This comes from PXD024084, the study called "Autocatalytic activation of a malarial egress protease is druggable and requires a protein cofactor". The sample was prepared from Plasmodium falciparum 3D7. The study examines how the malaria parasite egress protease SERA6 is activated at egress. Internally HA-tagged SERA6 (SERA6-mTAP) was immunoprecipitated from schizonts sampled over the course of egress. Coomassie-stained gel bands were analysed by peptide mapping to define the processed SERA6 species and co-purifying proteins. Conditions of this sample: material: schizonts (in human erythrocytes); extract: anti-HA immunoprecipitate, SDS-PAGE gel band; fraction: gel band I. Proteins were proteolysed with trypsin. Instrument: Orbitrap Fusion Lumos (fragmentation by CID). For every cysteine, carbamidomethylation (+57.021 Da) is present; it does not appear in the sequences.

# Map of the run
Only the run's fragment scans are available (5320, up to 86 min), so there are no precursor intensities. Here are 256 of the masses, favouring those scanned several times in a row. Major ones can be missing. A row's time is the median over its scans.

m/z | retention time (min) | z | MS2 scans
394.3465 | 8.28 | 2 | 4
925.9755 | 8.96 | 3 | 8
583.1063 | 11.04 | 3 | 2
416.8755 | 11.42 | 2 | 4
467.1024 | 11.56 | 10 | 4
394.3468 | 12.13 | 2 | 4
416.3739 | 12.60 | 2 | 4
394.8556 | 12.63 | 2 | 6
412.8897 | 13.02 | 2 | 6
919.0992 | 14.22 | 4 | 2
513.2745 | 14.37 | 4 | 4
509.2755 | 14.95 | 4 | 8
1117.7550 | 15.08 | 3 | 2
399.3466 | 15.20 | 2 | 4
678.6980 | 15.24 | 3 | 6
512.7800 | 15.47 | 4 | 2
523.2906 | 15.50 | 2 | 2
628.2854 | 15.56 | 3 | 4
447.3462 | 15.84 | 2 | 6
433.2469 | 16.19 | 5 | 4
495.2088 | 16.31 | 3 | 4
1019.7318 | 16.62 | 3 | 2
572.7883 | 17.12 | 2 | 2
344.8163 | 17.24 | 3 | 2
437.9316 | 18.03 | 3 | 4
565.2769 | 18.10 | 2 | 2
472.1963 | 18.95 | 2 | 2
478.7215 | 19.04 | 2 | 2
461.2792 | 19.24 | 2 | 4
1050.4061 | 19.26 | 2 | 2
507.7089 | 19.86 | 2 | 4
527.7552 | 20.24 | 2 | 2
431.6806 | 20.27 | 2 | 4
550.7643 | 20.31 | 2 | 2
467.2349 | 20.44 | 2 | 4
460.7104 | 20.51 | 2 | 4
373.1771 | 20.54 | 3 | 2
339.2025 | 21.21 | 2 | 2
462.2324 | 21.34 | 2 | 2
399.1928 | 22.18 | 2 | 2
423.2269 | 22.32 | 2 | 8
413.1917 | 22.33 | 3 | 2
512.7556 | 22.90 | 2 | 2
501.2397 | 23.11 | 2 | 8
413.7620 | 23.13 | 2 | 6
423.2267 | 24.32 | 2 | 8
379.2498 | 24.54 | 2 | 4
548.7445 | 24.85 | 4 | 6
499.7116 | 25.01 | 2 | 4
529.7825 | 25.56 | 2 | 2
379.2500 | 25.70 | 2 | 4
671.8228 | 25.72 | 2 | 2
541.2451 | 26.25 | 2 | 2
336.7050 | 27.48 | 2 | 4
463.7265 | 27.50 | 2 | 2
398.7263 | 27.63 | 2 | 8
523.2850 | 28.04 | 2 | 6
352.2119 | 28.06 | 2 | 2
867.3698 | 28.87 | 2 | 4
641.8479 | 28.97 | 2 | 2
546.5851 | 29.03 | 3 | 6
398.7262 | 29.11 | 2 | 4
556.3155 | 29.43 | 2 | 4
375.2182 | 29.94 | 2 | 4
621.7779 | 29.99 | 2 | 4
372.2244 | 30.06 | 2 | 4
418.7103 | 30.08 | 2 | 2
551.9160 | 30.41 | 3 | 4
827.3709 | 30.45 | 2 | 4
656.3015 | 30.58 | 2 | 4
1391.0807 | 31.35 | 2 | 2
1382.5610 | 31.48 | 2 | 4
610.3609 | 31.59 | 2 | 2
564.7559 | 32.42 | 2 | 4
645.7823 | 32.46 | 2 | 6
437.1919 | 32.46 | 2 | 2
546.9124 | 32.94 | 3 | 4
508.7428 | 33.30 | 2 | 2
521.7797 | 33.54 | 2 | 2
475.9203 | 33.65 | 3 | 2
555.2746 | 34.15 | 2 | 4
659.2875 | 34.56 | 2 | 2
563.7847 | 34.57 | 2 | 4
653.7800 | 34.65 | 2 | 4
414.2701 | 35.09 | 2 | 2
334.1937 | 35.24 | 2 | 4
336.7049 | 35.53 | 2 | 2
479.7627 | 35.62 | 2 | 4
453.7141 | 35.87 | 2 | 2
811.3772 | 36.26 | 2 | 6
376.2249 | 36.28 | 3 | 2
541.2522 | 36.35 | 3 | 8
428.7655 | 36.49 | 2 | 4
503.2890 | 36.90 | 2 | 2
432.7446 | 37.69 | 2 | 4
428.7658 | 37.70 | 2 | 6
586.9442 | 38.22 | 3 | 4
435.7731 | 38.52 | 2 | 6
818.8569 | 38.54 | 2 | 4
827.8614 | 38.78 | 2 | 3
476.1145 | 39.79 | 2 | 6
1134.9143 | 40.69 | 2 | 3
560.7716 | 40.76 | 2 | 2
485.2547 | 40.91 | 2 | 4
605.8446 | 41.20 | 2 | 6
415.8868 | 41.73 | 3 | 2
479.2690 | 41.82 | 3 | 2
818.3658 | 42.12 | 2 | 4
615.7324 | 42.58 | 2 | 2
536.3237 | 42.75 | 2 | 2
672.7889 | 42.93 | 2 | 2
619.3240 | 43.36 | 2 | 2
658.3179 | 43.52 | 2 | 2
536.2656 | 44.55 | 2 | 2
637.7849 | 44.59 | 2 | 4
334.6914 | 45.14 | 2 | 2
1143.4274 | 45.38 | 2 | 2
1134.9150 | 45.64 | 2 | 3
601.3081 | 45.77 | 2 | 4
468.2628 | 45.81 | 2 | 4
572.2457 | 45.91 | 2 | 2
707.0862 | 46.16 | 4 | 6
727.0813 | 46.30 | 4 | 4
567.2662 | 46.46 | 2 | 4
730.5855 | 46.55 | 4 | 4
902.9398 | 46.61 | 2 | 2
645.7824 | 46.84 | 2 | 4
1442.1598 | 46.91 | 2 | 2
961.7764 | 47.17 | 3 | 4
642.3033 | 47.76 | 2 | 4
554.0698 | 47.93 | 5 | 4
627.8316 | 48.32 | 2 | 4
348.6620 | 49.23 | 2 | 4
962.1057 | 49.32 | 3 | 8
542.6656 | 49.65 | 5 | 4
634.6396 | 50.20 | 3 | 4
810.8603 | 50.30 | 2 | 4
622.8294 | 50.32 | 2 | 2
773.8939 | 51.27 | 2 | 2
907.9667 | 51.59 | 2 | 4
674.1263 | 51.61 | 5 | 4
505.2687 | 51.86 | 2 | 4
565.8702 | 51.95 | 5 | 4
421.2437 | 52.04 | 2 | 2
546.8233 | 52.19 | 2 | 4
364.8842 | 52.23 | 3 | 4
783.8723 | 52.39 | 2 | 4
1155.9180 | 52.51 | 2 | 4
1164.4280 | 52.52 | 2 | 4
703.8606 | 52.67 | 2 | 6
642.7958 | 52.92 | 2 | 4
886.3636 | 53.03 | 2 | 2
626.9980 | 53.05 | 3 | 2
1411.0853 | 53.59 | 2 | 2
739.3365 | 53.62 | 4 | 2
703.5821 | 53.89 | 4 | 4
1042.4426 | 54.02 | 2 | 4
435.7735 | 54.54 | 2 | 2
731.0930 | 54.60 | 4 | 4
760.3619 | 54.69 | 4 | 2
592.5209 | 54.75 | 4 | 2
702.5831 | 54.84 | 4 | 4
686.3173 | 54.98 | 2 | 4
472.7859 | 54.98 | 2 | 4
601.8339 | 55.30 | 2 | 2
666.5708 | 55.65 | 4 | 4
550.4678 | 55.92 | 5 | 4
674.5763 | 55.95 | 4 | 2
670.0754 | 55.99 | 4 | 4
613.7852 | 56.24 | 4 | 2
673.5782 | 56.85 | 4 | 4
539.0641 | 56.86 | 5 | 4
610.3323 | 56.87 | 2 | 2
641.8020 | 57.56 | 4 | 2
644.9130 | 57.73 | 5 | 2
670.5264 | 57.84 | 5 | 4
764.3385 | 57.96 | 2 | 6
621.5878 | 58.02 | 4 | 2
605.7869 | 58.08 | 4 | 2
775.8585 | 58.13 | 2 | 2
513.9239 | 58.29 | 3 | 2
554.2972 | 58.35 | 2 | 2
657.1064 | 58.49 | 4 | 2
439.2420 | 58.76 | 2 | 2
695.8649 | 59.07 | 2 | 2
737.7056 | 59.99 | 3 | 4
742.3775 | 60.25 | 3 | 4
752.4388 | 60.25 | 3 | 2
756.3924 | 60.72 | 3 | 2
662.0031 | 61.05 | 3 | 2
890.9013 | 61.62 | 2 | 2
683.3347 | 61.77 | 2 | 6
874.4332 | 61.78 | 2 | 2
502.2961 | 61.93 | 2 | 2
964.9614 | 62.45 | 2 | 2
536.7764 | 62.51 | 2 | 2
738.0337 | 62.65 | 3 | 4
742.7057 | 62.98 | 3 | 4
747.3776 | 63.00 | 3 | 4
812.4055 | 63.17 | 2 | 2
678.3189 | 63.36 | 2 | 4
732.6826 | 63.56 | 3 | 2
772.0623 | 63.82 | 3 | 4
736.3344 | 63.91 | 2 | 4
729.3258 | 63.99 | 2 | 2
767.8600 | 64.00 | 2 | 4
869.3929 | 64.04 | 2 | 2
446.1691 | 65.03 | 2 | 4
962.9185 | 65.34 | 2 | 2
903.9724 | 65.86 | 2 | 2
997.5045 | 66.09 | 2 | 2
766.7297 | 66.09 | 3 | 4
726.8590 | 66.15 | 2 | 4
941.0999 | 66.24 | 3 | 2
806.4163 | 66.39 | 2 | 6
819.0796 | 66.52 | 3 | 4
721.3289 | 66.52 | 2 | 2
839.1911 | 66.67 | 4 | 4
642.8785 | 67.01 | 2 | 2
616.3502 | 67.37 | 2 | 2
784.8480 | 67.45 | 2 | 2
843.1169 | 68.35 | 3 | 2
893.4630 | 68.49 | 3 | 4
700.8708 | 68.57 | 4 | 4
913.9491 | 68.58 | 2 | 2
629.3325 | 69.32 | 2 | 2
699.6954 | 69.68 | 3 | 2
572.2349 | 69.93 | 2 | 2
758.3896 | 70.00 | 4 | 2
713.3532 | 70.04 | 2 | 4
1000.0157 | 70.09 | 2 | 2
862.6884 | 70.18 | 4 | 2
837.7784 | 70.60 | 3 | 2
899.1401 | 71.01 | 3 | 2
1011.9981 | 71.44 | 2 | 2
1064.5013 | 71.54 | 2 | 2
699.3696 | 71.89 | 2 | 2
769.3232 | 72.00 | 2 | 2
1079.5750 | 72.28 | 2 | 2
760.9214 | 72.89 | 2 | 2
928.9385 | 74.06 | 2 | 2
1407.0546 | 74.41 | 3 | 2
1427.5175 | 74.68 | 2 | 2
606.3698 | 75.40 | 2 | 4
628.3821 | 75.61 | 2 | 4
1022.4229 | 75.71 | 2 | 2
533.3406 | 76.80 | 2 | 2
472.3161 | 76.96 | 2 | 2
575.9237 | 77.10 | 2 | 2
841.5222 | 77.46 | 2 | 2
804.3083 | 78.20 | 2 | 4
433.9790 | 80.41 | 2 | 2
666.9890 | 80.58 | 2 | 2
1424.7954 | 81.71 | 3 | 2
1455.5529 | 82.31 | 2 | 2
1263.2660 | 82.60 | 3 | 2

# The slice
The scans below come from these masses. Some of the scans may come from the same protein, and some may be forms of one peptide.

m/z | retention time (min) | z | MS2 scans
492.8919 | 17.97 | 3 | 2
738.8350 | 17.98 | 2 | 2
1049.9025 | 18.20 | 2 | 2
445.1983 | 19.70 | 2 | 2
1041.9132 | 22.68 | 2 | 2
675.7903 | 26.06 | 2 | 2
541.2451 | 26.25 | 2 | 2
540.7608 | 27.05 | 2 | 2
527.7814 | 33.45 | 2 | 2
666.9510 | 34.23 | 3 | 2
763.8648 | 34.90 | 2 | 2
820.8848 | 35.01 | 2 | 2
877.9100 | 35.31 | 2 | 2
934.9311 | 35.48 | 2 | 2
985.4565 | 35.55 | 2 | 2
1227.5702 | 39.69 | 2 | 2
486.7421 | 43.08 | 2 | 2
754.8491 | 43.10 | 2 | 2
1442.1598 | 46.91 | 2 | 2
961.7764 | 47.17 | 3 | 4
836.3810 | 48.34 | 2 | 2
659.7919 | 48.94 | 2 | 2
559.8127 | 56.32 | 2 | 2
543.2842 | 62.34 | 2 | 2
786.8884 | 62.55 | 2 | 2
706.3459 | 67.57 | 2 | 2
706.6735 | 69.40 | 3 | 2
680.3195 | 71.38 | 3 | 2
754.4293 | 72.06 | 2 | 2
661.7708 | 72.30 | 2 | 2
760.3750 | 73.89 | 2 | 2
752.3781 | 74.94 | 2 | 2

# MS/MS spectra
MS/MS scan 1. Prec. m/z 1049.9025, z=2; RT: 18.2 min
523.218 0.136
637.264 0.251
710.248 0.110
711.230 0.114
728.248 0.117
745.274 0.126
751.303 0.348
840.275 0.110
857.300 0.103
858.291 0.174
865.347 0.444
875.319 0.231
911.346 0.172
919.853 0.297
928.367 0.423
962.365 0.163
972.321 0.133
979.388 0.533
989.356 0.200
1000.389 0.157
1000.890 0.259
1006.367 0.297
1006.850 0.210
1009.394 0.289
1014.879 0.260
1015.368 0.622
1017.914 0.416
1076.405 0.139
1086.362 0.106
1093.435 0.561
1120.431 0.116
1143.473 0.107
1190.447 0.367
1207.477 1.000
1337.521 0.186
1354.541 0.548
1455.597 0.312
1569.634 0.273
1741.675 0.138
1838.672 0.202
Fragment annotation:
523.218	y4+
637.264	y5+
751.303	y6+
865.347	y7+
979.388	y8+
1093.435	y9+
1207.477	y10+
1354.541	y11+
1455.597	y12+
1569.634	y13+
1741.675	y15+
928.367	y16++
745.274	b7+
1120.431	b10+
1838.672	b16+
962.365	y8-NH3+
1076.405	y9-NH3+
1143.473	y10-CH4SO+
1190.447	y10-NH3+
1337.521	y11-NH3+
919.853	y16-NH3++
728.248	b7-NH3+
875.319	b8-NH3+
989.356	b9-NH3+
1017.914	parent-CH4SO++
Best hit: NENGDNTFNNNNNNM(+15.99)DNK
Reliability: 90%

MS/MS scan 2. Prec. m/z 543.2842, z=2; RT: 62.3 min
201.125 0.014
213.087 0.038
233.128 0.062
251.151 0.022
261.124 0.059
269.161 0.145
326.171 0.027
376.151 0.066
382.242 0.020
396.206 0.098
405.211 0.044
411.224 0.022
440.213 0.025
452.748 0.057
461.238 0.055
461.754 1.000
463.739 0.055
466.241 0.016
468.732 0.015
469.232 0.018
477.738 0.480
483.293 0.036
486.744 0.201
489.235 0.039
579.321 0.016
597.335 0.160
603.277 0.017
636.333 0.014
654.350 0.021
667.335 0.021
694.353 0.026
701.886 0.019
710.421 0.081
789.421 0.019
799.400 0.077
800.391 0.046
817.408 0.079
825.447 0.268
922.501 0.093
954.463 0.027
Fragment annotation:
269.161	y2+
382.242	y3+
483.293	y4+
597.335	y5+
710.421	y6+
825.447	y7+
922.501	y8+
461.754	y8++
261.124	b2+
376.151	b3+
489.235	b4+
603.277	b5+
817.408	b7+
954.463	b8+
477.738	b8++
251.151	y2-H2O+
579.321	y5-H2O+
452.748	y8-H2O++
799.400	b7-H2O+
468.732	b8-H2O++
233.128	a2+
461.238	a4+
213.087	int. PD
326.171	int. PDI
440.213	int. PDIN
466.241	int. NTIH
654.350	int. PDINTI
469.232	b8-H2O++ isotope
Best hit: YPDINTIHI
Reliability: 99%

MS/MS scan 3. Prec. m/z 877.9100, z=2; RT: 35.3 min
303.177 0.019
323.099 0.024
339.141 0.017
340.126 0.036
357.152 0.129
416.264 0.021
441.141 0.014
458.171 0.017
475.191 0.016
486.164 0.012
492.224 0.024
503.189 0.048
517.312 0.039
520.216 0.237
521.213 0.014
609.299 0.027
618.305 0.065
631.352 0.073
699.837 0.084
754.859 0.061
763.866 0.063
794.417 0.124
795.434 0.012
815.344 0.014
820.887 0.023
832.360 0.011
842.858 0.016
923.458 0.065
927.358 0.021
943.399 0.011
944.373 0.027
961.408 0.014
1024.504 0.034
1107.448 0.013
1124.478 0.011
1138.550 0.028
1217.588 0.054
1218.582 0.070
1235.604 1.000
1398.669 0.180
Fragment annotation:
303.177	y2+
416.264	y3+
517.312	y4+
631.352	y5+
794.417	y6+
923.458	y7+
1024.504	y8+
1138.550	y9+
1235.604	y10+
618.305	y10++
1398.669	y11+
699.837	y11++
763.866	y12++
820.887	y13++
357.152	b3+
520.216	b4+
832.360	b7+
961.408	b8+
1217.588	y10-H2O+
1218.582	y10-NH3+
609.299	y10-H2O++
754.859	y12-H2O++
339.141	b3-H2O+
340.126	b3-NH3+
503.189	b4-NH3+
943.399	b8-H2O+
944.373	b8-NH3+
1107.448	b9-NH3+
492.224	a4+
Best hit: NNQYPNTEYNTIQR
Reliability: 99%

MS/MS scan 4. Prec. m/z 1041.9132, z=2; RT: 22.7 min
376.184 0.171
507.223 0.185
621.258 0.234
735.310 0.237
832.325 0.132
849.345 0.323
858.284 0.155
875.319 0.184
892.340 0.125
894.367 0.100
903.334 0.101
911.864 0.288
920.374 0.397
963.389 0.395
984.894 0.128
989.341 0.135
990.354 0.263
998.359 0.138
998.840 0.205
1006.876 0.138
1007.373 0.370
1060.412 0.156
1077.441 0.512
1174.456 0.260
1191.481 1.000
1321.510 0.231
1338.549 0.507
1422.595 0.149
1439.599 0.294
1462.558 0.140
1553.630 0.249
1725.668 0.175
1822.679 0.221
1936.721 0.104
Compared with scan 1, the neutral mass is about 15.98 Da lighter. Shifted by that mass: that scan's b16+ to 1822.679, y6+ to 735.310, y8+ to 963.389, y9+ to 1077.441, y10+ to 1191.481.
Fragment annotation:
376.184	y3+
507.223	y4+
621.258	y5+
735.310	y6+
849.345	y7+
963.389	y8+
1077.441	y9+
1191.481	y10+
1338.549	y11+
1439.599	y12+
1553.630	y13+
1725.668	y15+
920.374	y16++
984.894	y17++
892.340	b8+
1462.558	b13+
1822.679	b16+
1936.721	b17+
832.325	y7-NH3+
1060.412	y9-NH3+
1174.456	y10-NH3+
1321.510	y11-NH3+
1422.595	y12-NH3+
911.864	y16-NH3++
875.319	b8-NH3+
989.341	b9-NH3+
Best hit: NENGDNTFNNNNNNMDNK
Reliability: 99%

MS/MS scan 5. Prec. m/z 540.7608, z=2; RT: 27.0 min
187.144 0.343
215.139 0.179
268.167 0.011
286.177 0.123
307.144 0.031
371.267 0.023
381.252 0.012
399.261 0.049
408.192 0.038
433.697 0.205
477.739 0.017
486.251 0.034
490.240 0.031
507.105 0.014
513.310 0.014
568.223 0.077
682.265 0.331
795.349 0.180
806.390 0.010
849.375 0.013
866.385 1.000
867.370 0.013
Fragment annotation:
307.144	y2+
408.192	y3+
568.223	y4+
682.265	y5+
795.349	y6+
866.385	y7+
433.697	y7++
490.240	y8++
215.139	b2+
286.177	b3+
399.261	b4+
268.167	b3-H2O+
381.252	b4-H2O+
187.144	a2+
371.267	a4+
Best hit: TIALNCTCK
Reliability: 99%

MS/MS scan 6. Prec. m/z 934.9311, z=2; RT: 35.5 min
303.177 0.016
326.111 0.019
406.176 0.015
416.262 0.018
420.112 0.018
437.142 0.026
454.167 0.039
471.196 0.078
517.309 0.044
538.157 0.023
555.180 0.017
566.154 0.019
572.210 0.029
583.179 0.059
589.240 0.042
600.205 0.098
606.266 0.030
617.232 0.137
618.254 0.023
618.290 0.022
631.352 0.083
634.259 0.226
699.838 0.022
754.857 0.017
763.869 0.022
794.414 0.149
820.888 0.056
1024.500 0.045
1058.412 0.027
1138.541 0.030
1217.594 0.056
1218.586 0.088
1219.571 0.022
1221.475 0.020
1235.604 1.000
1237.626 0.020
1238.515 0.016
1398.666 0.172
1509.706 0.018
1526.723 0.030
Against scan 3, the neutral mass is about 114.04 Da heavier. Recurring here: that scan's y6+, y8+, y9+, y10+, y11+, y11++, y12++ and y13++. Moved by the same mass: scan 3's b3+ to 471.196 (b4+ here), b4+ to 634.259 (b5+ here).
Fragment annotation:
303.177	y2+
416.262	y3+
517.309	y4+
631.352	y5+
794.414	y6+
1024.500	y8+
1138.541	y9+
1235.604	y10+
1398.666	y11+
699.838	y11++
1526.723	y12+
763.869	y12++
820.888	y13++
471.196	b4+
634.259	b5+
1238.515	b10+
1217.594	y10-H2O+
1218.586	y10-NH3+
1509.706	y12-NH3+
754.857	y12-H2O++
326.111	b3-NH3+
454.167	b4-NH3+
617.232	b5-NH3+
1058.412	b9-NH3+
1221.475	b10-NH3+
606.266	a5+
Best hit: NNNQYPNTEYNTIQR
Reliability: 99%

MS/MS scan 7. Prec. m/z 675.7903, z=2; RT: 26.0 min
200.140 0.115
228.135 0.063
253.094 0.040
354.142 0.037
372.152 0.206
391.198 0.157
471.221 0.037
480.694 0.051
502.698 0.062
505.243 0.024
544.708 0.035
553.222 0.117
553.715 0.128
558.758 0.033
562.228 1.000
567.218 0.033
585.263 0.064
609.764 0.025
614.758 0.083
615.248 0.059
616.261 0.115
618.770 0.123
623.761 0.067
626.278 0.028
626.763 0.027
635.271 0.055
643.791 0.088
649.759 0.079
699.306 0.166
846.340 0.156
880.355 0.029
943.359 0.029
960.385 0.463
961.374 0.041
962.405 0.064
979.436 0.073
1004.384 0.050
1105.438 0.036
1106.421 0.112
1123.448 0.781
Fragment annotation:
372.152	y3+
471.221	y4+
585.263	y5+
699.306	y6+
846.340	y7+
960.385	y8+
480.694	y8++
1123.448	y9+
562.228	y9++
618.770	y10++
228.135	b2+
391.198	b3+
505.243	b4+
880.355	b7+
979.436	b8+
616.261	b10++
354.142	y3-H2O+
943.359	y8-NH3+
1105.438	y9-H2O+
1106.421	y9-NH3+
553.222	y9-H2O++
553.715	y9-NH3++
609.764	y10-H2O++
962.405	b8-NH3+
200.140	a2+
643.791	parent-CH4SO++
253.094	int. HD
Best hit: NIYNM(+15.99)NNVHDT
Reliability: 99%

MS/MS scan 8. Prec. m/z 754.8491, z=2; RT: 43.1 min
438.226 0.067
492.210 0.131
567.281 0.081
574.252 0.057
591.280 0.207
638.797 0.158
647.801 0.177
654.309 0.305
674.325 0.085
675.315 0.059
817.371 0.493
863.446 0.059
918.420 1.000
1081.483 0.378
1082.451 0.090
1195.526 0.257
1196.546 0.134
Fragment annotation:
567.281	y4+
654.309	y5+
817.371	y6+
918.420	y7+
1081.483	y8+
1195.526	y9+
647.801	y10++
591.280	b5+
638.797	y10-H2O++
574.252	b5-NH3+
492.210	int. DVNY
Best hit: VDVNYTYSEQYK
Reliability: 99%

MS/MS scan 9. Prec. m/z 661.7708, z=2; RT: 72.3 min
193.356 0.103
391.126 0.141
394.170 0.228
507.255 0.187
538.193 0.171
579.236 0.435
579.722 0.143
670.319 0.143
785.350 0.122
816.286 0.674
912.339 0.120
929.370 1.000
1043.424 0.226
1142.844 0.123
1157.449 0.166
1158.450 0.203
Fragment annotation:
394.170	y3+
507.255	y4+
670.319	y5+
785.350	y6+
391.126	b3+
538.193	b4+
816.286	b6+
929.370	b7+
1043.424	b8+
1157.449	b9+
912.339	b7-NH3+
1158.450	b9+ isotope
Best hit: M(+15.99)NEFDYINNF
Reliability: 99%

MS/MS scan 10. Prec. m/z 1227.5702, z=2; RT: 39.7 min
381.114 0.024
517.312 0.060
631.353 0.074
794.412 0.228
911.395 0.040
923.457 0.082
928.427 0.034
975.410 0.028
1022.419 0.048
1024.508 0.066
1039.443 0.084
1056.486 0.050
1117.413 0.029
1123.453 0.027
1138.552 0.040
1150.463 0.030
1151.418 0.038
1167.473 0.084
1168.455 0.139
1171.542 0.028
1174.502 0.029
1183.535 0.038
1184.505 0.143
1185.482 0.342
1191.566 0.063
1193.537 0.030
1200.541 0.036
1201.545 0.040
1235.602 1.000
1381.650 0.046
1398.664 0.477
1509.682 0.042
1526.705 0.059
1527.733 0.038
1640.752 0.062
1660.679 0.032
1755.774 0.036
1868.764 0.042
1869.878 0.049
Compared with scan 6, the neutral mass is about 585.28 Da heavier. Shared peaks include that scan's y4+, y5+, y6+, y8+, y9+, y10+, y11+ and y12+. Shifted by that mass: that scan's b4+ to 1056.486 (b9+ here).
Fragment annotation:
517.312	y4+
631.353	y5+
794.412	y6+
923.457	y7+
1024.508	y8+
1138.552	y9+
1235.602	y10+
1398.664	y11+
1526.705	y12+
1640.752	y13+
928.427	b8+
1056.486	b9+
1381.650	y11-NH3+
1509.682	y12-NH3+
911.395	b8-NH3+
1039.443	b9-NH3+
1201.545	b10-H2O+
Best hit: INEQTNNNQYPNTEYNTIQR
Reliability: 99%

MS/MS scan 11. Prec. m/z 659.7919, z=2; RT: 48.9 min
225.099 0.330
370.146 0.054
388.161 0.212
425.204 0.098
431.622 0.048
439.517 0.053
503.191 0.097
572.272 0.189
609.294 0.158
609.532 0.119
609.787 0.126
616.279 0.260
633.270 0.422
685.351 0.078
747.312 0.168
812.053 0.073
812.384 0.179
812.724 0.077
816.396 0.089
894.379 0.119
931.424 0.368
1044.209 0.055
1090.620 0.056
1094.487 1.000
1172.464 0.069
Fragment annotation:
425.204	y3+
572.272	y4+
685.351	y5+
816.396	y6+
931.424	y7+
1094.487	y8+
616.279	y9++
225.099	b2+
388.161	b3+
503.191	b4+
747.312	b6+
894.379	b7+
1172.464	b9+
370.146	b3-H2O+
Best hit: SHYDMIFYDK
Reliability: 99%

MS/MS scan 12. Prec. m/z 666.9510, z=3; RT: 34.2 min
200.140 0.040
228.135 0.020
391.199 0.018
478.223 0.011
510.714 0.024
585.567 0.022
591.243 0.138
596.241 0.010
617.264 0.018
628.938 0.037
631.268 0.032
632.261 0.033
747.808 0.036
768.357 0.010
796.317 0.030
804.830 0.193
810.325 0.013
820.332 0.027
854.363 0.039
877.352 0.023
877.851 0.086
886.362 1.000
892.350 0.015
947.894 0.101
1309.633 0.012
Against scan 7, this peptide measures about 648.27 Da heavier. Shared peaks include scan 7's b2+ and b3+. Moved by the same mass, divided by the ion's charge: that scan's y8++ to 804.830 (y13++ here), y9++ to 886.362 (y14++ here).
Fragment annotation:
596.241	y4+
510.714	y8++
617.264	y10++
747.808	y12++
804.830	y13++
886.362	y14++
591.243	y14+++
628.938	y15+++
228.135	b2+
391.199	b3+
796.317	y13-NH3++
854.363	y14-CH4SO++
877.352	y14-H2O++
877.851	y14-NH3++
200.140	a2+
Best hit: NIYNM(+15.99)NNVHDTAYYHN
Reliability: 90%

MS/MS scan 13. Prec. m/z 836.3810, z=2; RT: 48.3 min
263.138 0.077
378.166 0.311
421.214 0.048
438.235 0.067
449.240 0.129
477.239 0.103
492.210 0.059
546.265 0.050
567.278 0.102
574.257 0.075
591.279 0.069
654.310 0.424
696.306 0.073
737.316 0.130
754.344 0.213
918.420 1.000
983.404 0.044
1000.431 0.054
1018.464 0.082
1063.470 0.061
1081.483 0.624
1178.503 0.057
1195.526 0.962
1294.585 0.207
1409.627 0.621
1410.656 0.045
Relative to scan 8, the neutral mass is about 163.06 Da heavier. Shared peaks include scan 8's y4+, y5+, y7+, y8+ and y9+. Moved by the same mass: scan 8's b5+ to 754.344 (b6+ here).
Fragment annotation:
438.235	y3+
567.278	y4+
654.310	y5+
918.420	y7+
1081.483	y8+
1195.526	y9+
1294.585	y10+
1409.627	y11+
263.138	b2+
378.166	b3+
477.239	b4+
591.279	b5+
754.344	b6+
1018.464	b8+
421.214	y3-NH3+
1063.470	y8-H2O+
1178.503	y9-NH3+
696.306	y11-H2O++
574.257	b5-NH3+
737.316	b6-NH3+
1000.431	b8-H2O+
449.240	a4+
492.210	int. DVNY
Best hit: YVDVNYTYSEQYK
Reliability: 99%

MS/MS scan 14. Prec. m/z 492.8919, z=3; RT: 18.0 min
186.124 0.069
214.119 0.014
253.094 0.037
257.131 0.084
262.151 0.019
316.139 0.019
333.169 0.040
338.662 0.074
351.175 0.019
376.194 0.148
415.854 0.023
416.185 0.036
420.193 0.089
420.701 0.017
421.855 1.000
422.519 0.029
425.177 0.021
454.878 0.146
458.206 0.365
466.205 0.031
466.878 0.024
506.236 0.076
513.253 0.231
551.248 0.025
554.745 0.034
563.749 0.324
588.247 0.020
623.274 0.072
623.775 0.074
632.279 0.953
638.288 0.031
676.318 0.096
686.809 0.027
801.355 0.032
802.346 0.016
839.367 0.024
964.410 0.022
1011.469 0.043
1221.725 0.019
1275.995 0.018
Fragment annotation:
262.151	y2+
376.194	y3+
513.253	y4+
257.131	y4++
676.318	y5+
338.662	y5++
420.193	y6++
1011.469	y8+
506.236	y8++
563.749	y9++
632.279	y10++
421.855	y10+++
454.878	y11+++
214.119	b2+
351.175	b3+
466.205	b4+
638.288	b6+
801.355	b7+
964.410	b8+
554.745	y9-H2O++
623.274	y10-H2O++
333.169	b3-H2O+
186.124	a2+
253.094	int. HD
425.177	int. HDTA
623.775	y10-H2O++ isotope
Best hit: NVHDTAYYHNSR
Reliability: 99%

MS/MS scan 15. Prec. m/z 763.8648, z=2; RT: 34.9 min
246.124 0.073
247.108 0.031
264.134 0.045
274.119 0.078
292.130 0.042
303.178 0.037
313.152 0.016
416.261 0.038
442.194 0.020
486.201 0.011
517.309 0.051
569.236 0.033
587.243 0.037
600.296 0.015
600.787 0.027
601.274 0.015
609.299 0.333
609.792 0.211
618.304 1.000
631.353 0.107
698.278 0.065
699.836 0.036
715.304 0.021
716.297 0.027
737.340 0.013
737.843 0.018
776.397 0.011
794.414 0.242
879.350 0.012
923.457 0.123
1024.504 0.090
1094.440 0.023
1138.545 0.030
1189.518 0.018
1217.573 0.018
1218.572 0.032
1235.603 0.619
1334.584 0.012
Relative to scan 3, this peptide measures about 228.09 Da lighter. Shared peaks include that scan's y5+, y6+, y7+, y8+, y9+, y10+, y10++ and y11++. Shifted by that mass: that scan's b4+ to 292.130 (b2+ here).
Fragment annotation:
303.178	y2+
416.261	y3+
517.309	y4+
631.353	y5+
794.414	y6+
923.457	y7+
1024.504	y8+
1138.545	y9+
1235.603	y10+
618.304	y10++
699.836	y11++
292.130	b2+
1218.572	y10-NH3+
609.299	y10-H2O++
609.792	y10-NH3++
274.119	b2-H2O+
486.201	b4-NH3+
587.243	b5-NH3+
715.304	b6-H2O+
879.350	b7-NH3+
1094.440	b9-NH3+
264.134	a2+
313.152	int. PNT
442.194	int. PNTE
Best hit: QYPNTEYNTIQR
Reliability: 99%

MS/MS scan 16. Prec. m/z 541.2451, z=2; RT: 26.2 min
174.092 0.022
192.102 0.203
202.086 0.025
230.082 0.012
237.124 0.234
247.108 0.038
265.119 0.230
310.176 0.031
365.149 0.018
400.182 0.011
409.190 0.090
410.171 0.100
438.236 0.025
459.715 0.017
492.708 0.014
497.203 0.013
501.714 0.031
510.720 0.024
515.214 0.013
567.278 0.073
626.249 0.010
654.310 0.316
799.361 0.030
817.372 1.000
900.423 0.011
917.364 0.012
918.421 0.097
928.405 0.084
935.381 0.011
Compared with scan 8, the neutral mass is about 427.21 Da lighter. Recurring here: that scan's y4+, y5+, y6+ and y7+.
Fragment annotation:
310.176	y2+
438.236	y3+
567.278	y4+
654.310	y5+
817.372	y6+
409.190	y6++
918.421	y7+
459.715	y7++
265.119	b2+
515.214	b4+
935.381	b7+
799.361	y6-H2O+
247.108	b2-H2O+
410.171	b3-H2O+
497.203	b4-H2O+
626.249	b5-H2O+
917.364	b7-H2O+
237.124	a2+
Best hit: YTYSEQYK
Reliability: 99%

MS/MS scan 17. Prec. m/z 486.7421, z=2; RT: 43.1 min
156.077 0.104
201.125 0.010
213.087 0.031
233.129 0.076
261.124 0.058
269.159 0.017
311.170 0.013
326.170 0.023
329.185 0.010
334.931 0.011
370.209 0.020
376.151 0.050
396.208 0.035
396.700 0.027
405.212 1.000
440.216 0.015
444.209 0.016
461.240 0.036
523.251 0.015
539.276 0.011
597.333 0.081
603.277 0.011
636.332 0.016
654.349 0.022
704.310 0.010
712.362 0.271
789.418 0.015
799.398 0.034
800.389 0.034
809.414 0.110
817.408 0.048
Compared with scan 2, this peptide measures about 113.08 Da lighter. Shared peaks include scan 2's b2+, b3+, b5+ and b7+. Shifted by that mass: scan 2's y2+ to 156.077 (y1+ here), y3+ to 269.159 (y2+ here), y4+ to 370.209 (y3+ here), y6+ to 597.333 (y5+ here), y7+ to 712.362 (y6+ here).
Fragment annotation:
156.077	y1+
269.159	y2+
370.209	y3+
597.333	y5+
712.362	y6+
809.414	y7+
405.212	y7++
261.124	b2+
376.151	b3+
603.277	b5+
817.408	b7+
396.208	y7-H2O++
396.700	y7-NH3++
799.398	b7-H2O+
800.389	b7-NH3+
233.129	a2+
789.418	a7+
213.087	int. PD
326.170	int. PDI
440.216	int. PDIN
444.209	int. DINT
654.349	int. PDINTI
Best hit: YPDINTIH
Reliability: 99%

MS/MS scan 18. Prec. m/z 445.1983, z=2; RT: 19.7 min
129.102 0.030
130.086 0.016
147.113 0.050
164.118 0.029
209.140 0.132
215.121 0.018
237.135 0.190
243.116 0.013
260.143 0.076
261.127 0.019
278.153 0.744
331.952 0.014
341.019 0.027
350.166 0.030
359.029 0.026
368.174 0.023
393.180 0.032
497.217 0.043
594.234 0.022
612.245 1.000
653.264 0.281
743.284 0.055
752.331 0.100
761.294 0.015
Fragment annotation:
147.113	y1+
278.153	y2+
393.180	y3+
653.264	y5+
752.331	y6+
237.135	b2+
368.174	b3+
497.217	b4+
612.245	b5+
743.284	b6+
129.102	y1-H2O+
130.086	y1-NH3+
260.143	y2-H2O+
261.127	y2-NH3+
350.166	b3-H2O+
594.234	b5-H2O+
209.140	a2+
Best hit: HVMEDMK
Reliability: 99%

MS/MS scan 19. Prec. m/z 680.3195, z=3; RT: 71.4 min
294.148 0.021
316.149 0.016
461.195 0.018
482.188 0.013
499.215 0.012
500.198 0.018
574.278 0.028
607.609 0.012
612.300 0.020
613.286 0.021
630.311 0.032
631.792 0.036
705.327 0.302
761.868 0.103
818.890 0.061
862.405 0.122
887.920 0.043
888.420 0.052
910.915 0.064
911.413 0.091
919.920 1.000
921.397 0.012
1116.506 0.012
Fragment annotation:
294.148	y2+
461.195	y7++
574.278	y9++
631.792	y10++
705.327	y11++
761.868	y12++
818.890	y13++
862.405	y14++
919.920	y15++
316.149	b3+
630.311	b6+
887.920	y15-CH4SO++
910.915	y15-H2O++
911.413	y15-NH3++
499.215	b5-H2O+
500.198	b5-NH3+
612.300	b6-H2O+
613.286	b6-NH3+
888.420	y15-CH4SO++ isotope
Best hit: SIDSNIFDLLHVM(+15.99)EDM(+15.99)K
Reliability: 98%

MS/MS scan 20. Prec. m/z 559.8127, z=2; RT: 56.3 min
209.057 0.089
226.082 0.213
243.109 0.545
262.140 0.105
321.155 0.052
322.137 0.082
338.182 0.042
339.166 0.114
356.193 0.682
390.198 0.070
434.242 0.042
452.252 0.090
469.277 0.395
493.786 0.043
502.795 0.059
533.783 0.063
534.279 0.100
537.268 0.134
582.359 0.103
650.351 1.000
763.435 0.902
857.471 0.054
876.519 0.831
Fragment annotation:
262.140	y2+
390.198	y3+
537.268	y4+
650.351	y5+
763.435	y6+
876.519	y7+
502.795	y8++
243.109	b2+
356.193	b3+
469.277	b4+
582.359	b5+
493.786	y8-H2O++
226.082	b2-NH3+
338.182	b3-H2O+
339.166	b3-NH3+
452.252	b4-NH3+
Best hit: NQLIIFQDK
Reliability: 99%

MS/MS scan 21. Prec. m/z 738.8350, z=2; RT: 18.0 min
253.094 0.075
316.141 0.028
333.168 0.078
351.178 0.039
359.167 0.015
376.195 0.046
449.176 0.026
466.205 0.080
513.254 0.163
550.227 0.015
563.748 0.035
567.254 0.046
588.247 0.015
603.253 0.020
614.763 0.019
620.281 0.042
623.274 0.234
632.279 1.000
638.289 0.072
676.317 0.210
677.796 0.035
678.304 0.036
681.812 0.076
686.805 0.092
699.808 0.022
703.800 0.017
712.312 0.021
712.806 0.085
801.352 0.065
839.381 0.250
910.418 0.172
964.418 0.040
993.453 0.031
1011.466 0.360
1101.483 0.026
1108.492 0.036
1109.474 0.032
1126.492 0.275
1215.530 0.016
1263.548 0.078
The same neutral mass as scan 14, at another charge and at about the same time. Shared peaks include scan 14's b7+, b8+, y3+, y4+, y5+, y8+, y9++ and y10++.
Fragment annotation:
376.195	y3+
513.254	y4+
676.317	y5+
839.381	y6+
910.418	y7+
1011.466	y8+
1126.492	y9+
563.748	y9++
1263.548	y10+
632.279	y10++
681.812	y11++
351.178	b3+
466.205	b4+
567.254	b5+
638.289	b6+
801.352	b7+
964.418	b8+
1101.483	b9+
1215.530	b10+
359.167	y3-NH3+
993.453	y8-H2O+
1108.492	y9-H2O+
1109.474	y9-NH3+
623.274	y10-H2O++
333.168	b3-H2O+
449.176	b4-NH3+
550.227	b5-NH3+
620.281	b6-H2O+
253.094	int. HD
Best hit: NVHDTAYYHNSR
Reliability: 99%

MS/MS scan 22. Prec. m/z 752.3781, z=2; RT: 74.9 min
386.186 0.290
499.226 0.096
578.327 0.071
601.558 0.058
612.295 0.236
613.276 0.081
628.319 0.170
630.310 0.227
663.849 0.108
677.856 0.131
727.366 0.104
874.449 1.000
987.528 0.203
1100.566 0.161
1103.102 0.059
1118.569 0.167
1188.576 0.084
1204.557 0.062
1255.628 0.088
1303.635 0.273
Fragment annotation:
386.186	y3+
874.449	y7+
987.528	y8+
1303.635	y11+
630.310	b6+
1118.569	b10+
1255.628	b11+
628.319	b11++
677.856	b12++
612.295	b6-H2O+
1100.566	b10-H2O+
Best hit: SIDSNIFDLLHVM
Reliability: 99%

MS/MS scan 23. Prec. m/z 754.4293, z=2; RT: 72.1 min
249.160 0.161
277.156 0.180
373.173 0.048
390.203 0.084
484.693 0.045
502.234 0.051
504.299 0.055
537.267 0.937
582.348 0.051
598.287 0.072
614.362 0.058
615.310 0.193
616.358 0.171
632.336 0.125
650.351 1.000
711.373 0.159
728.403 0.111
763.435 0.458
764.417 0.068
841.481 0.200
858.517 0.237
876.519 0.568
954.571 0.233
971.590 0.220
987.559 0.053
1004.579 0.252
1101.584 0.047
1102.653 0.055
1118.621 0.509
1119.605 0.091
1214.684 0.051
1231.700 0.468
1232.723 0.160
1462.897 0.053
Relative to scan 20, this peptide measures about 389.23 Da heavier. Shared peaks include scan 20's y3+, y4+, y5+, y6+ and y7+. Moved by the same mass: that scan's b2+ to 632.336 (b5+ here), b4+ to 858.517 (b7+ here), b5+ to 971.590 (b8+ here).
Fragment annotation:
390.203	y3+
537.267	y4+
650.351	y5+
763.435	y6+
876.519	y7+
1004.579	y8+
1118.621	y9+
1231.700	y10+
616.358	y10++
277.156	b2+
632.336	b5+
858.517	b7+
971.590	b8+
373.173	y3-NH3+
987.559	y8-NH3+
1101.584	y9-NH3+
1214.684	y10-NH3+
615.310	b5-NH3+
728.403	b6-NH3+
841.481	b7-NH3+
954.571	b8-NH3+
249.160	a2+
Best hit: YLLNQLIIFQDK
Reliability: 99%

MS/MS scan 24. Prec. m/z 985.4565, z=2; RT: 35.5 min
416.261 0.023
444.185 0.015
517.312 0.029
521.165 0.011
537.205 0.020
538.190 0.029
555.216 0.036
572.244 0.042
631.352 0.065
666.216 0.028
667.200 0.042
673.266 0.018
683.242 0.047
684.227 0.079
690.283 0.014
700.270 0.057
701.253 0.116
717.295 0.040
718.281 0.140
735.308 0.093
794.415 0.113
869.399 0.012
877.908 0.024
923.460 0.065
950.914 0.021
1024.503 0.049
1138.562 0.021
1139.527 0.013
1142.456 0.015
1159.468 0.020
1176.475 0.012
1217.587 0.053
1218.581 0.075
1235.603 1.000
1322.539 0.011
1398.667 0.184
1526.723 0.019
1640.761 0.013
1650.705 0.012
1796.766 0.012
Compared with scan 6, this peptide measures about 101.05 Da heavier. The peaks in common include scan 6's y4+, y5+, y6+, y8+, y9+, y10+, y11+ and y12+. Moved by the same mass: scan 6's b4+ to 572.244 (b5+ here), b5+ to 735.308 (b6+ here).
Fragment annotation:
416.261	y3+
517.312	y4+
631.352	y5+
794.415	y6+
923.460	y7+
1024.503	y8+
1138.562	y9+
1235.603	y10+
1398.667	y11+
1526.723	y12+
1640.761	y13+
877.908	y14++
444.185	b4+
572.244	b5+
735.308	b6+
1217.587	y10-H2O+
1218.581	y10-NH3+
869.399	y14-NH3++
555.216	b5-NH3+
717.295	b6-H2O+
718.281	b6-NH3+
1159.468	b10-NH3+
1322.539	b11-NH3+
1650.705	b14-NH3+
Best hit: TNNNQYPNTEYNTIQR
Reliability: 99%

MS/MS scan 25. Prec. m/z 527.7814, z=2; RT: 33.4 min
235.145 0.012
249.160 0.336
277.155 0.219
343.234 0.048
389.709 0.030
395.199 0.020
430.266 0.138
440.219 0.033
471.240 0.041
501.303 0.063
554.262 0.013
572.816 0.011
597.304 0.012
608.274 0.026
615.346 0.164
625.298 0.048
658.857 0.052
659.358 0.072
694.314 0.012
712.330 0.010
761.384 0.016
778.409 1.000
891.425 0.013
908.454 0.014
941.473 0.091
Fragment annotation:
343.234	y3+
430.266	y4+
501.303	y5+
615.346	y6+
778.409	y7+
389.709	y7++
941.473	y8+
471.240	y8++
277.155	b2+
440.219	b3+
554.262	b4+
625.298	b5+
712.330	b6+
908.454	b8+
761.384	y7-NH3+
608.274	b5-NH3+
694.314	b6-H2O+
891.425	b8-NH3+
249.160	a2+
597.304	a5+
Best hit: IYYNASPVK
Reliability: 99%

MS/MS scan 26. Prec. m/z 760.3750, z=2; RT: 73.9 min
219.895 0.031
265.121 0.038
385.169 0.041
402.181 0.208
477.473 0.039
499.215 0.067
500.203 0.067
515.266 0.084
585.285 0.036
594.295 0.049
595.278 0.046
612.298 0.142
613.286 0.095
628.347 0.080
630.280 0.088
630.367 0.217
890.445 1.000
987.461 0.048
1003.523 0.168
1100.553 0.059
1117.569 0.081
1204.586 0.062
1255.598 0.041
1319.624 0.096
Relative to scan 22, the neutral mass is about 15.99 Da heavier. Shifted by that mass: that scan's y3+ to 402.181, y7+ to 890.445, y8+ to 1003.523, y11+ to 1319.624.
Fragment annotation:
265.121	y2+
402.181	y3+
515.266	y4+
628.347	y5+
890.445	y7+
1003.523	y8+
1117.569	y9+
1204.586	y10+
1319.624	y11+
594.295	y10-NH3++
385.169	b4-H2O+
499.215	b5-H2O+
500.203	b5-NH3+
612.298	b6-H2O+
613.286	b6-NH3+
987.461	b9-H2O+
1100.553	b10-H2O+
Best hit: SIDSNIFDLLHVM(+15.99)
Reliability: 99%

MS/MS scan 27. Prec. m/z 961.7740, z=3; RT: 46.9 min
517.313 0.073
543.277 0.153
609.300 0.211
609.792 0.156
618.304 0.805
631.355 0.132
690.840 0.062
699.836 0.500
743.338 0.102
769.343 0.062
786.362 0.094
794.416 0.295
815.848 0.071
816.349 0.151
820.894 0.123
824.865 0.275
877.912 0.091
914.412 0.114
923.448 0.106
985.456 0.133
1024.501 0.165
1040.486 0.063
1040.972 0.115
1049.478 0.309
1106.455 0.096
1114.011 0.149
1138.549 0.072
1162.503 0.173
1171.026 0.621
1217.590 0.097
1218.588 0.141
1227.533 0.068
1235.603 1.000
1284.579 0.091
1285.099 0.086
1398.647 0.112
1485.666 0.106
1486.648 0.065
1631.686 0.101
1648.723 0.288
Compared with scan 10, the neutral mass is about 429.17 Da heavier. Recurring here: that scan's y4+, y5+, y6+, y7+, y8+, y9+, y10+ and y11+. Moved by the same mass: scan 10's b9+ to 1485.666 (b13+ here).
Fragment annotation:
517.313	y4+
631.355	y5+
794.416	y6+
923.448	y7+
1024.501	y8+
1138.549	y9+
1235.603	y10+
618.304	y10++
1398.647	y11+
699.836	y11++
820.894	y13++
877.912	y14++
985.456	y16++
1049.478	y17++
1114.011	y18++
1171.026	y19++
1284.579	y21++
543.277	b5+
786.362	b7+
914.412	b8+
1485.666	b13+
1648.723	b14+
1217.590	y10-H2O+
1218.588	y10-NH3+
609.300	y10-H2O++
609.792	y10-NH3++
690.840	y11-H2O++
1040.486	y17-H2O++
1040.972	y17-NH3++
1162.503	y19-NH3++
769.343	b7-NH3+
1631.686	b14-NH3+
Best hit: SVENINEQTNNNQYPNTEYNTIQR
Reliability: 99%

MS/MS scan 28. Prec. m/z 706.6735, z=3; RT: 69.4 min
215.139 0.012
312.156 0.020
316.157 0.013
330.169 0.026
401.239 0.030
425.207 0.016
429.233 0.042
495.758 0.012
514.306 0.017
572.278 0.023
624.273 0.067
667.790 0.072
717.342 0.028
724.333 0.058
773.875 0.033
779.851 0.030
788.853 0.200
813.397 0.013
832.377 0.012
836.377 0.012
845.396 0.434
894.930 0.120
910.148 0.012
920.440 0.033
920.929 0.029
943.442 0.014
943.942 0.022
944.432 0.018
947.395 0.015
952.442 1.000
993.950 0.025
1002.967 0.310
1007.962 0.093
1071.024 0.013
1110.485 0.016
Fragment annotation:
425.207	y3+
572.278	y4+
1110.485	y8+
624.273	y9++
667.790	y10++
724.333	y11++
788.853	y12++
845.396	y13++
894.930	y14++
952.442	y15++
1002.967	y16++
215.139	b2+
330.169	b3+
429.233	b4+
717.342	b12++
773.875	b13++
779.851	y12-H2O++
813.397	y13-CH4SO++
920.440	y15-CH4SO++
943.442	y15-H2O++
943.942	y15-NH3++
993.950	y16-H2O++
312.156	b3-H2O+
495.758	b9-H2O++
401.239	a4+
Best hit: ITDVLELSHYDM(+15.99)IFYDK
Reliability: 99%

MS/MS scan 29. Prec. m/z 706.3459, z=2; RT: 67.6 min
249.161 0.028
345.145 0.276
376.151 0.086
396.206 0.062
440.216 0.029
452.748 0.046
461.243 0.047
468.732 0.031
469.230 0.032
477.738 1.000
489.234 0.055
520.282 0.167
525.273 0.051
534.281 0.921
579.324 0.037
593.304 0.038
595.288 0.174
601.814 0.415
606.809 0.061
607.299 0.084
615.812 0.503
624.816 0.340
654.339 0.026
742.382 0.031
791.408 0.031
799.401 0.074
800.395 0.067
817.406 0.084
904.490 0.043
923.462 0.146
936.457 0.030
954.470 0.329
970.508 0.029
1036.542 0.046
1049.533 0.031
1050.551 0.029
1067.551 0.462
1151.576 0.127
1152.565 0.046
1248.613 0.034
Relative to scan 2, the neutral mass is about 326.12 Da heavier. Recurring here: that scan's b3+, b4+, b7+, b8+ and b8++. Moved by the same mass, divided by the ion's charge: scan 2's y2+ to 595.288 (y4+ here), y5+ to 923.462 (y7+ here), y6+ to 1036.542 (y8+ here), y7+ to 1151.576 (y9+ here), y8++ to 624.816 (y10++ here).
Fragment annotation:
345.145	y2+
595.288	y4+
923.462	y7+
1036.542	y8+
1151.576	y9+
624.816	y10++
376.151	b3+
489.234	b4+
817.406	b7+
954.470	b8+
477.738	b8++
1067.551	b9+
534.281	b9++
615.812	b10++
440.216	y3-H2O+
791.408	y6-H2O+
396.206	y6-H2O++
799.401	b7-H2O+
936.457	b8-H2O+
468.732	b8-H2O++
469.230	b8-NH3++
1049.533	b9-H2O+
525.273	b9-H2O++
606.809	b10-H2O++
607.299	b10-NH3++
461.243	a4+
Best hit: YPDINTIHIYY
Reliability: 99%

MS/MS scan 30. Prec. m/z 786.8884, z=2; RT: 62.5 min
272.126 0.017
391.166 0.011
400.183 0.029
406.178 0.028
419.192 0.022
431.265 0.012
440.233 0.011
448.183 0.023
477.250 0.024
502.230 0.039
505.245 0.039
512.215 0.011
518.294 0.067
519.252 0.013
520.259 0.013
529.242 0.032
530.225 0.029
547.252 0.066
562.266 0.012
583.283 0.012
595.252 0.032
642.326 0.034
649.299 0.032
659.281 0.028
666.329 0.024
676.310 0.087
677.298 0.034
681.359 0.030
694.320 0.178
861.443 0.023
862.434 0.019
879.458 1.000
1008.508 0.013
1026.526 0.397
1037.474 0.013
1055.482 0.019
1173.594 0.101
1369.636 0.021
Fragment annotation:
431.265	y4+
518.294	y5+
681.359	y6+
879.458	y8+
440.233	y8++
1026.526	y9+
1173.594	y10+
272.126	b3+
400.183	b4+
547.252	b5+
694.320	b6+
1055.482	b9+
1369.636	b12+
861.443	y8-H2O+
862.434	y8-NH3+
1008.508	y9-H2O+
642.326	y11-H2O++
529.242	b5-H2O+
530.225	b5-NH3+
676.310	b6-H2O+
677.298	b6-NH3+
1037.474	b9-H2O+
666.329	a6+
448.183	int. GDQF
520.259	int. QFFP
Best hit: VGDQFFPTYSNLGK
Reliability: 99%

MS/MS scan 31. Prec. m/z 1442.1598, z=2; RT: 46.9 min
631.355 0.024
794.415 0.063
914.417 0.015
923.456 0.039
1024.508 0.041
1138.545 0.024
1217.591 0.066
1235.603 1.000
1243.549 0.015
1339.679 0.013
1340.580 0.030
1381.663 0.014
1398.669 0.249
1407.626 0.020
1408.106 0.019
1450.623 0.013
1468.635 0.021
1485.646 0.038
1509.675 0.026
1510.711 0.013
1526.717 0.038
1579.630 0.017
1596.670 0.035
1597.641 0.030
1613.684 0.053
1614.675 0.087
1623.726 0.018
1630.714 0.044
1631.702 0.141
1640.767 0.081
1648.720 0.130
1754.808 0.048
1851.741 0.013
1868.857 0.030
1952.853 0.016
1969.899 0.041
The same neutral mass as scan 27, at another charge and at about the same time. Recurring here: scan 27's b14+, y5+, y6+, y7+, y8+, y9+, y10+ and y11+.
Fragment annotation:
631.355	y5+
794.415	y6+
923.456	y7+
1024.508	y8+
1138.545	y9+
1235.603	y10+
1398.669	y11+
1526.717	y12+
1640.767	y13+
1754.808	y14+
1868.857	y15+
1969.899	y16+
914.417	b8+
1243.549	b11+
1485.646	b13+
1648.720	b14+
1217.591	y10-H2O+
1509.675	y12-NH3+
1623.726	y13-NH3+
1952.853	y16-NH3+
1340.580	b12-NH3+
1468.635	b13-NH3+
1630.714	b14-H2O+
1631.702	b14-NH3+
Best hit: SVENINEQTNNNQYPNTEYNTIQR
Reliability: 99%

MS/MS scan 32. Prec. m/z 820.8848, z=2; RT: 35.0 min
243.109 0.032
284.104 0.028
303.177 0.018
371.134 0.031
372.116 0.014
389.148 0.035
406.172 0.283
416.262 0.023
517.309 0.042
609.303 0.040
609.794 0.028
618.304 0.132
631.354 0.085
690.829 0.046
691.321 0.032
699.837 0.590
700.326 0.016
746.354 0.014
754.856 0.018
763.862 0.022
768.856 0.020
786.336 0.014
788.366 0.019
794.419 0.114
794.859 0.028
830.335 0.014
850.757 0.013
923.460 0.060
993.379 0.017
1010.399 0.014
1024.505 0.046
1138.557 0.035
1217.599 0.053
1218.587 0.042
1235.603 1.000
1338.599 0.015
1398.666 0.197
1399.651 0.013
Against scan 15, the neutral mass is about 114.04 Da heavier. Shared peaks include scan 15's y5+, y6+, y7+, y8+, y9+, y10+, y10++ and y11++. Moved by the same mass: that scan's b2+ to 406.172 (b3+ here).
Fragment annotation:
303.177	y2+
416.262	y3+
517.309	y4+
631.354	y5+
794.419	y6+
923.460	y7+
1024.505	y8+
1138.557	y9+
1235.603	y10+
618.304	y10++
1398.666	y11+
699.837	y11++
763.862	y12++
243.109	b2+
406.172	b3+
1338.599	b11+
1217.599	y10-H2O+
1218.587	y10-NH3+
609.303	y10-H2O++
609.794	y10-NH3++
690.829	y11-H2O++
691.321	y11-NH3++
754.856	y12-H2O++
389.148	b3-NH3+
830.335	b7-NH3+
Best hit: NQYPNTEYNTIQR
Reliability: 99%

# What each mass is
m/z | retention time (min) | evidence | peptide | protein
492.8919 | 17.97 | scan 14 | NVHDTAYYHNSR | Merozoite surface protein MSA180 (Q8IJQ4)
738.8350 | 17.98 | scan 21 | NVHDTAYYHNSR | Merozoite surface protein MSA180 (Q8IJQ4)
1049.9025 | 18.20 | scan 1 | NENGDNTFNNNNNNM(+15.99)DNK | Merozoite surface protein MSA180 (Q8IJQ4)
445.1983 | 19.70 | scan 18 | HVMEDMK | Merozoite surface protein MSA180 (Q8IJQ4)
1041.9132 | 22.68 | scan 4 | NENGDNTFNNNNNNMDNK | Merozoite surface protein MSA180 (Q8IJQ4)
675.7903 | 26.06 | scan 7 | NIYNM(+15.99)NNVHDT | Merozoite surface protein MSA180 (Q8IJQ4)
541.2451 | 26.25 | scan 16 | YTYSEQYK | Merozoite surface protein MSA180 (Q8IJQ4)
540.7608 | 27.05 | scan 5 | TIALNCTCK | Merozoite surface protein MSA180 (Q8IJQ4)
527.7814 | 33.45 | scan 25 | IYYNASPVK | Merozoite surface protein MSA180 (Q8IJQ4)
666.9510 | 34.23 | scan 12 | NIYNM(+15.99)NNVHDTAYYHN | Merozoite surface protein MSA180 (Q8IJQ4)
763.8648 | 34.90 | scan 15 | QYPNTEYNTIQR | Merozoite surface protein MSA180 (Q8IJQ4)
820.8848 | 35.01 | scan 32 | NQYPNTEYNTIQR | Merozoite surface protein MSA180 (Q8IJQ4)
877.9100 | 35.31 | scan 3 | NNQYPNTEYNTIQR | Merozoite surface protein MSA180 (Q8IJQ4)
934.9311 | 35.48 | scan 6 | NNNQYPNTEYNTIQR | Merozoite surface protein MSA180 (Q8IJQ4)
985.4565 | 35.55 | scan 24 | TNNNQYPNTEYNTIQR | Merozoite surface protein MSA180 (Q8IJQ4)
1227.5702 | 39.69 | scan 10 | INEQTNNNQYPNTEYNTIQR | Merozoite surface protein MSA180 (Q8IJQ4)
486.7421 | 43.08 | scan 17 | YPDINTIH | Merozoite surface protein MSA180 (Q8IJQ4)
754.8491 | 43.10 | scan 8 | VDVNYTYSEQYK | Merozoite surface protein MSA180 (Q8IJQ4)
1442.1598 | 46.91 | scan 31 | SVENINEQTNNNQYPNTEYNTIQR | Merozoite surface protein MSA180 (Q8IJQ4)
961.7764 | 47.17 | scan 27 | SVENINEQTNNNQYPNTEYNTIQR | Merozoite surface protein MSA180 (Q8IJQ4)
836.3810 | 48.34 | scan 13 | YVDVNYTYSEQYK | Merozoite surface protein MSA180 (Q8IJQ4)
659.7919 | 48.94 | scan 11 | SHYDMIFYDK | Merozoite surface protein MSA180 (Q8IJQ4)
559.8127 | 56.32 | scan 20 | NQLIIFQDK | Merozoite surface protein MSA180 (Q8IJQ4)
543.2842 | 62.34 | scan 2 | YPDINTIHI | Merozoite surface protein MSA180 (Q8IJQ4)
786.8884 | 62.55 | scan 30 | VGDQFFPTYSNLGK | Merozoite surface protein MSA180 (Q8IJQ4)
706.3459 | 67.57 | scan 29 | YPDINTIHIYY | Merozoite surface protein MSA180 (Q8IJQ4)
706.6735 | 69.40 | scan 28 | ITDVLELSHYDM(+15.99)IFYDK | Merozoite surface protein MSA180 (Q8IJQ4)
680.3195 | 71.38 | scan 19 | SIDSNIFDLLHVM(+15.99)EDM(+15.99)K | Merozoite surface protein MSA180 (Q8IJQ4)
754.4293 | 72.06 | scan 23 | YLLNQLIIFQDK | Merozoite surface protein MSA180 (Q8IJQ4)
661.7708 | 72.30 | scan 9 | M(+15.99)NEFDYINNF | Merozoite surface protein MSA180 (Q8IJQ4)
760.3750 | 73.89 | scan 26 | SIDSNIFDLLHVM(+15.99) | Merozoite surface protein MSA180 (Q8IJQ4)
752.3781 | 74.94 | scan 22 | SIDSNIFDLLHVM | Merozoite surface protein MSA180 (Q8IJQ4)

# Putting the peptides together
- Scans 1, 2, 3, 4, 5, 6, 7, 8, 9, 10, 11, 12, 13, 14, 15, 16, 17, 18, 19, 20, 21, 22, 23, 24, 25, 26, 27, 28, 29, 30, 31 and 32: 28 peptides of Merozoite surface protein MSA180 (PF3D7_1014100, Q8IJQ4). These scans cover residues 534-550, 576-592, 630-638, 640-652, 662-671, 675-686, 703-720, 740-756, 783-796, 813-830 and 1079-1102 of its 1455 residues.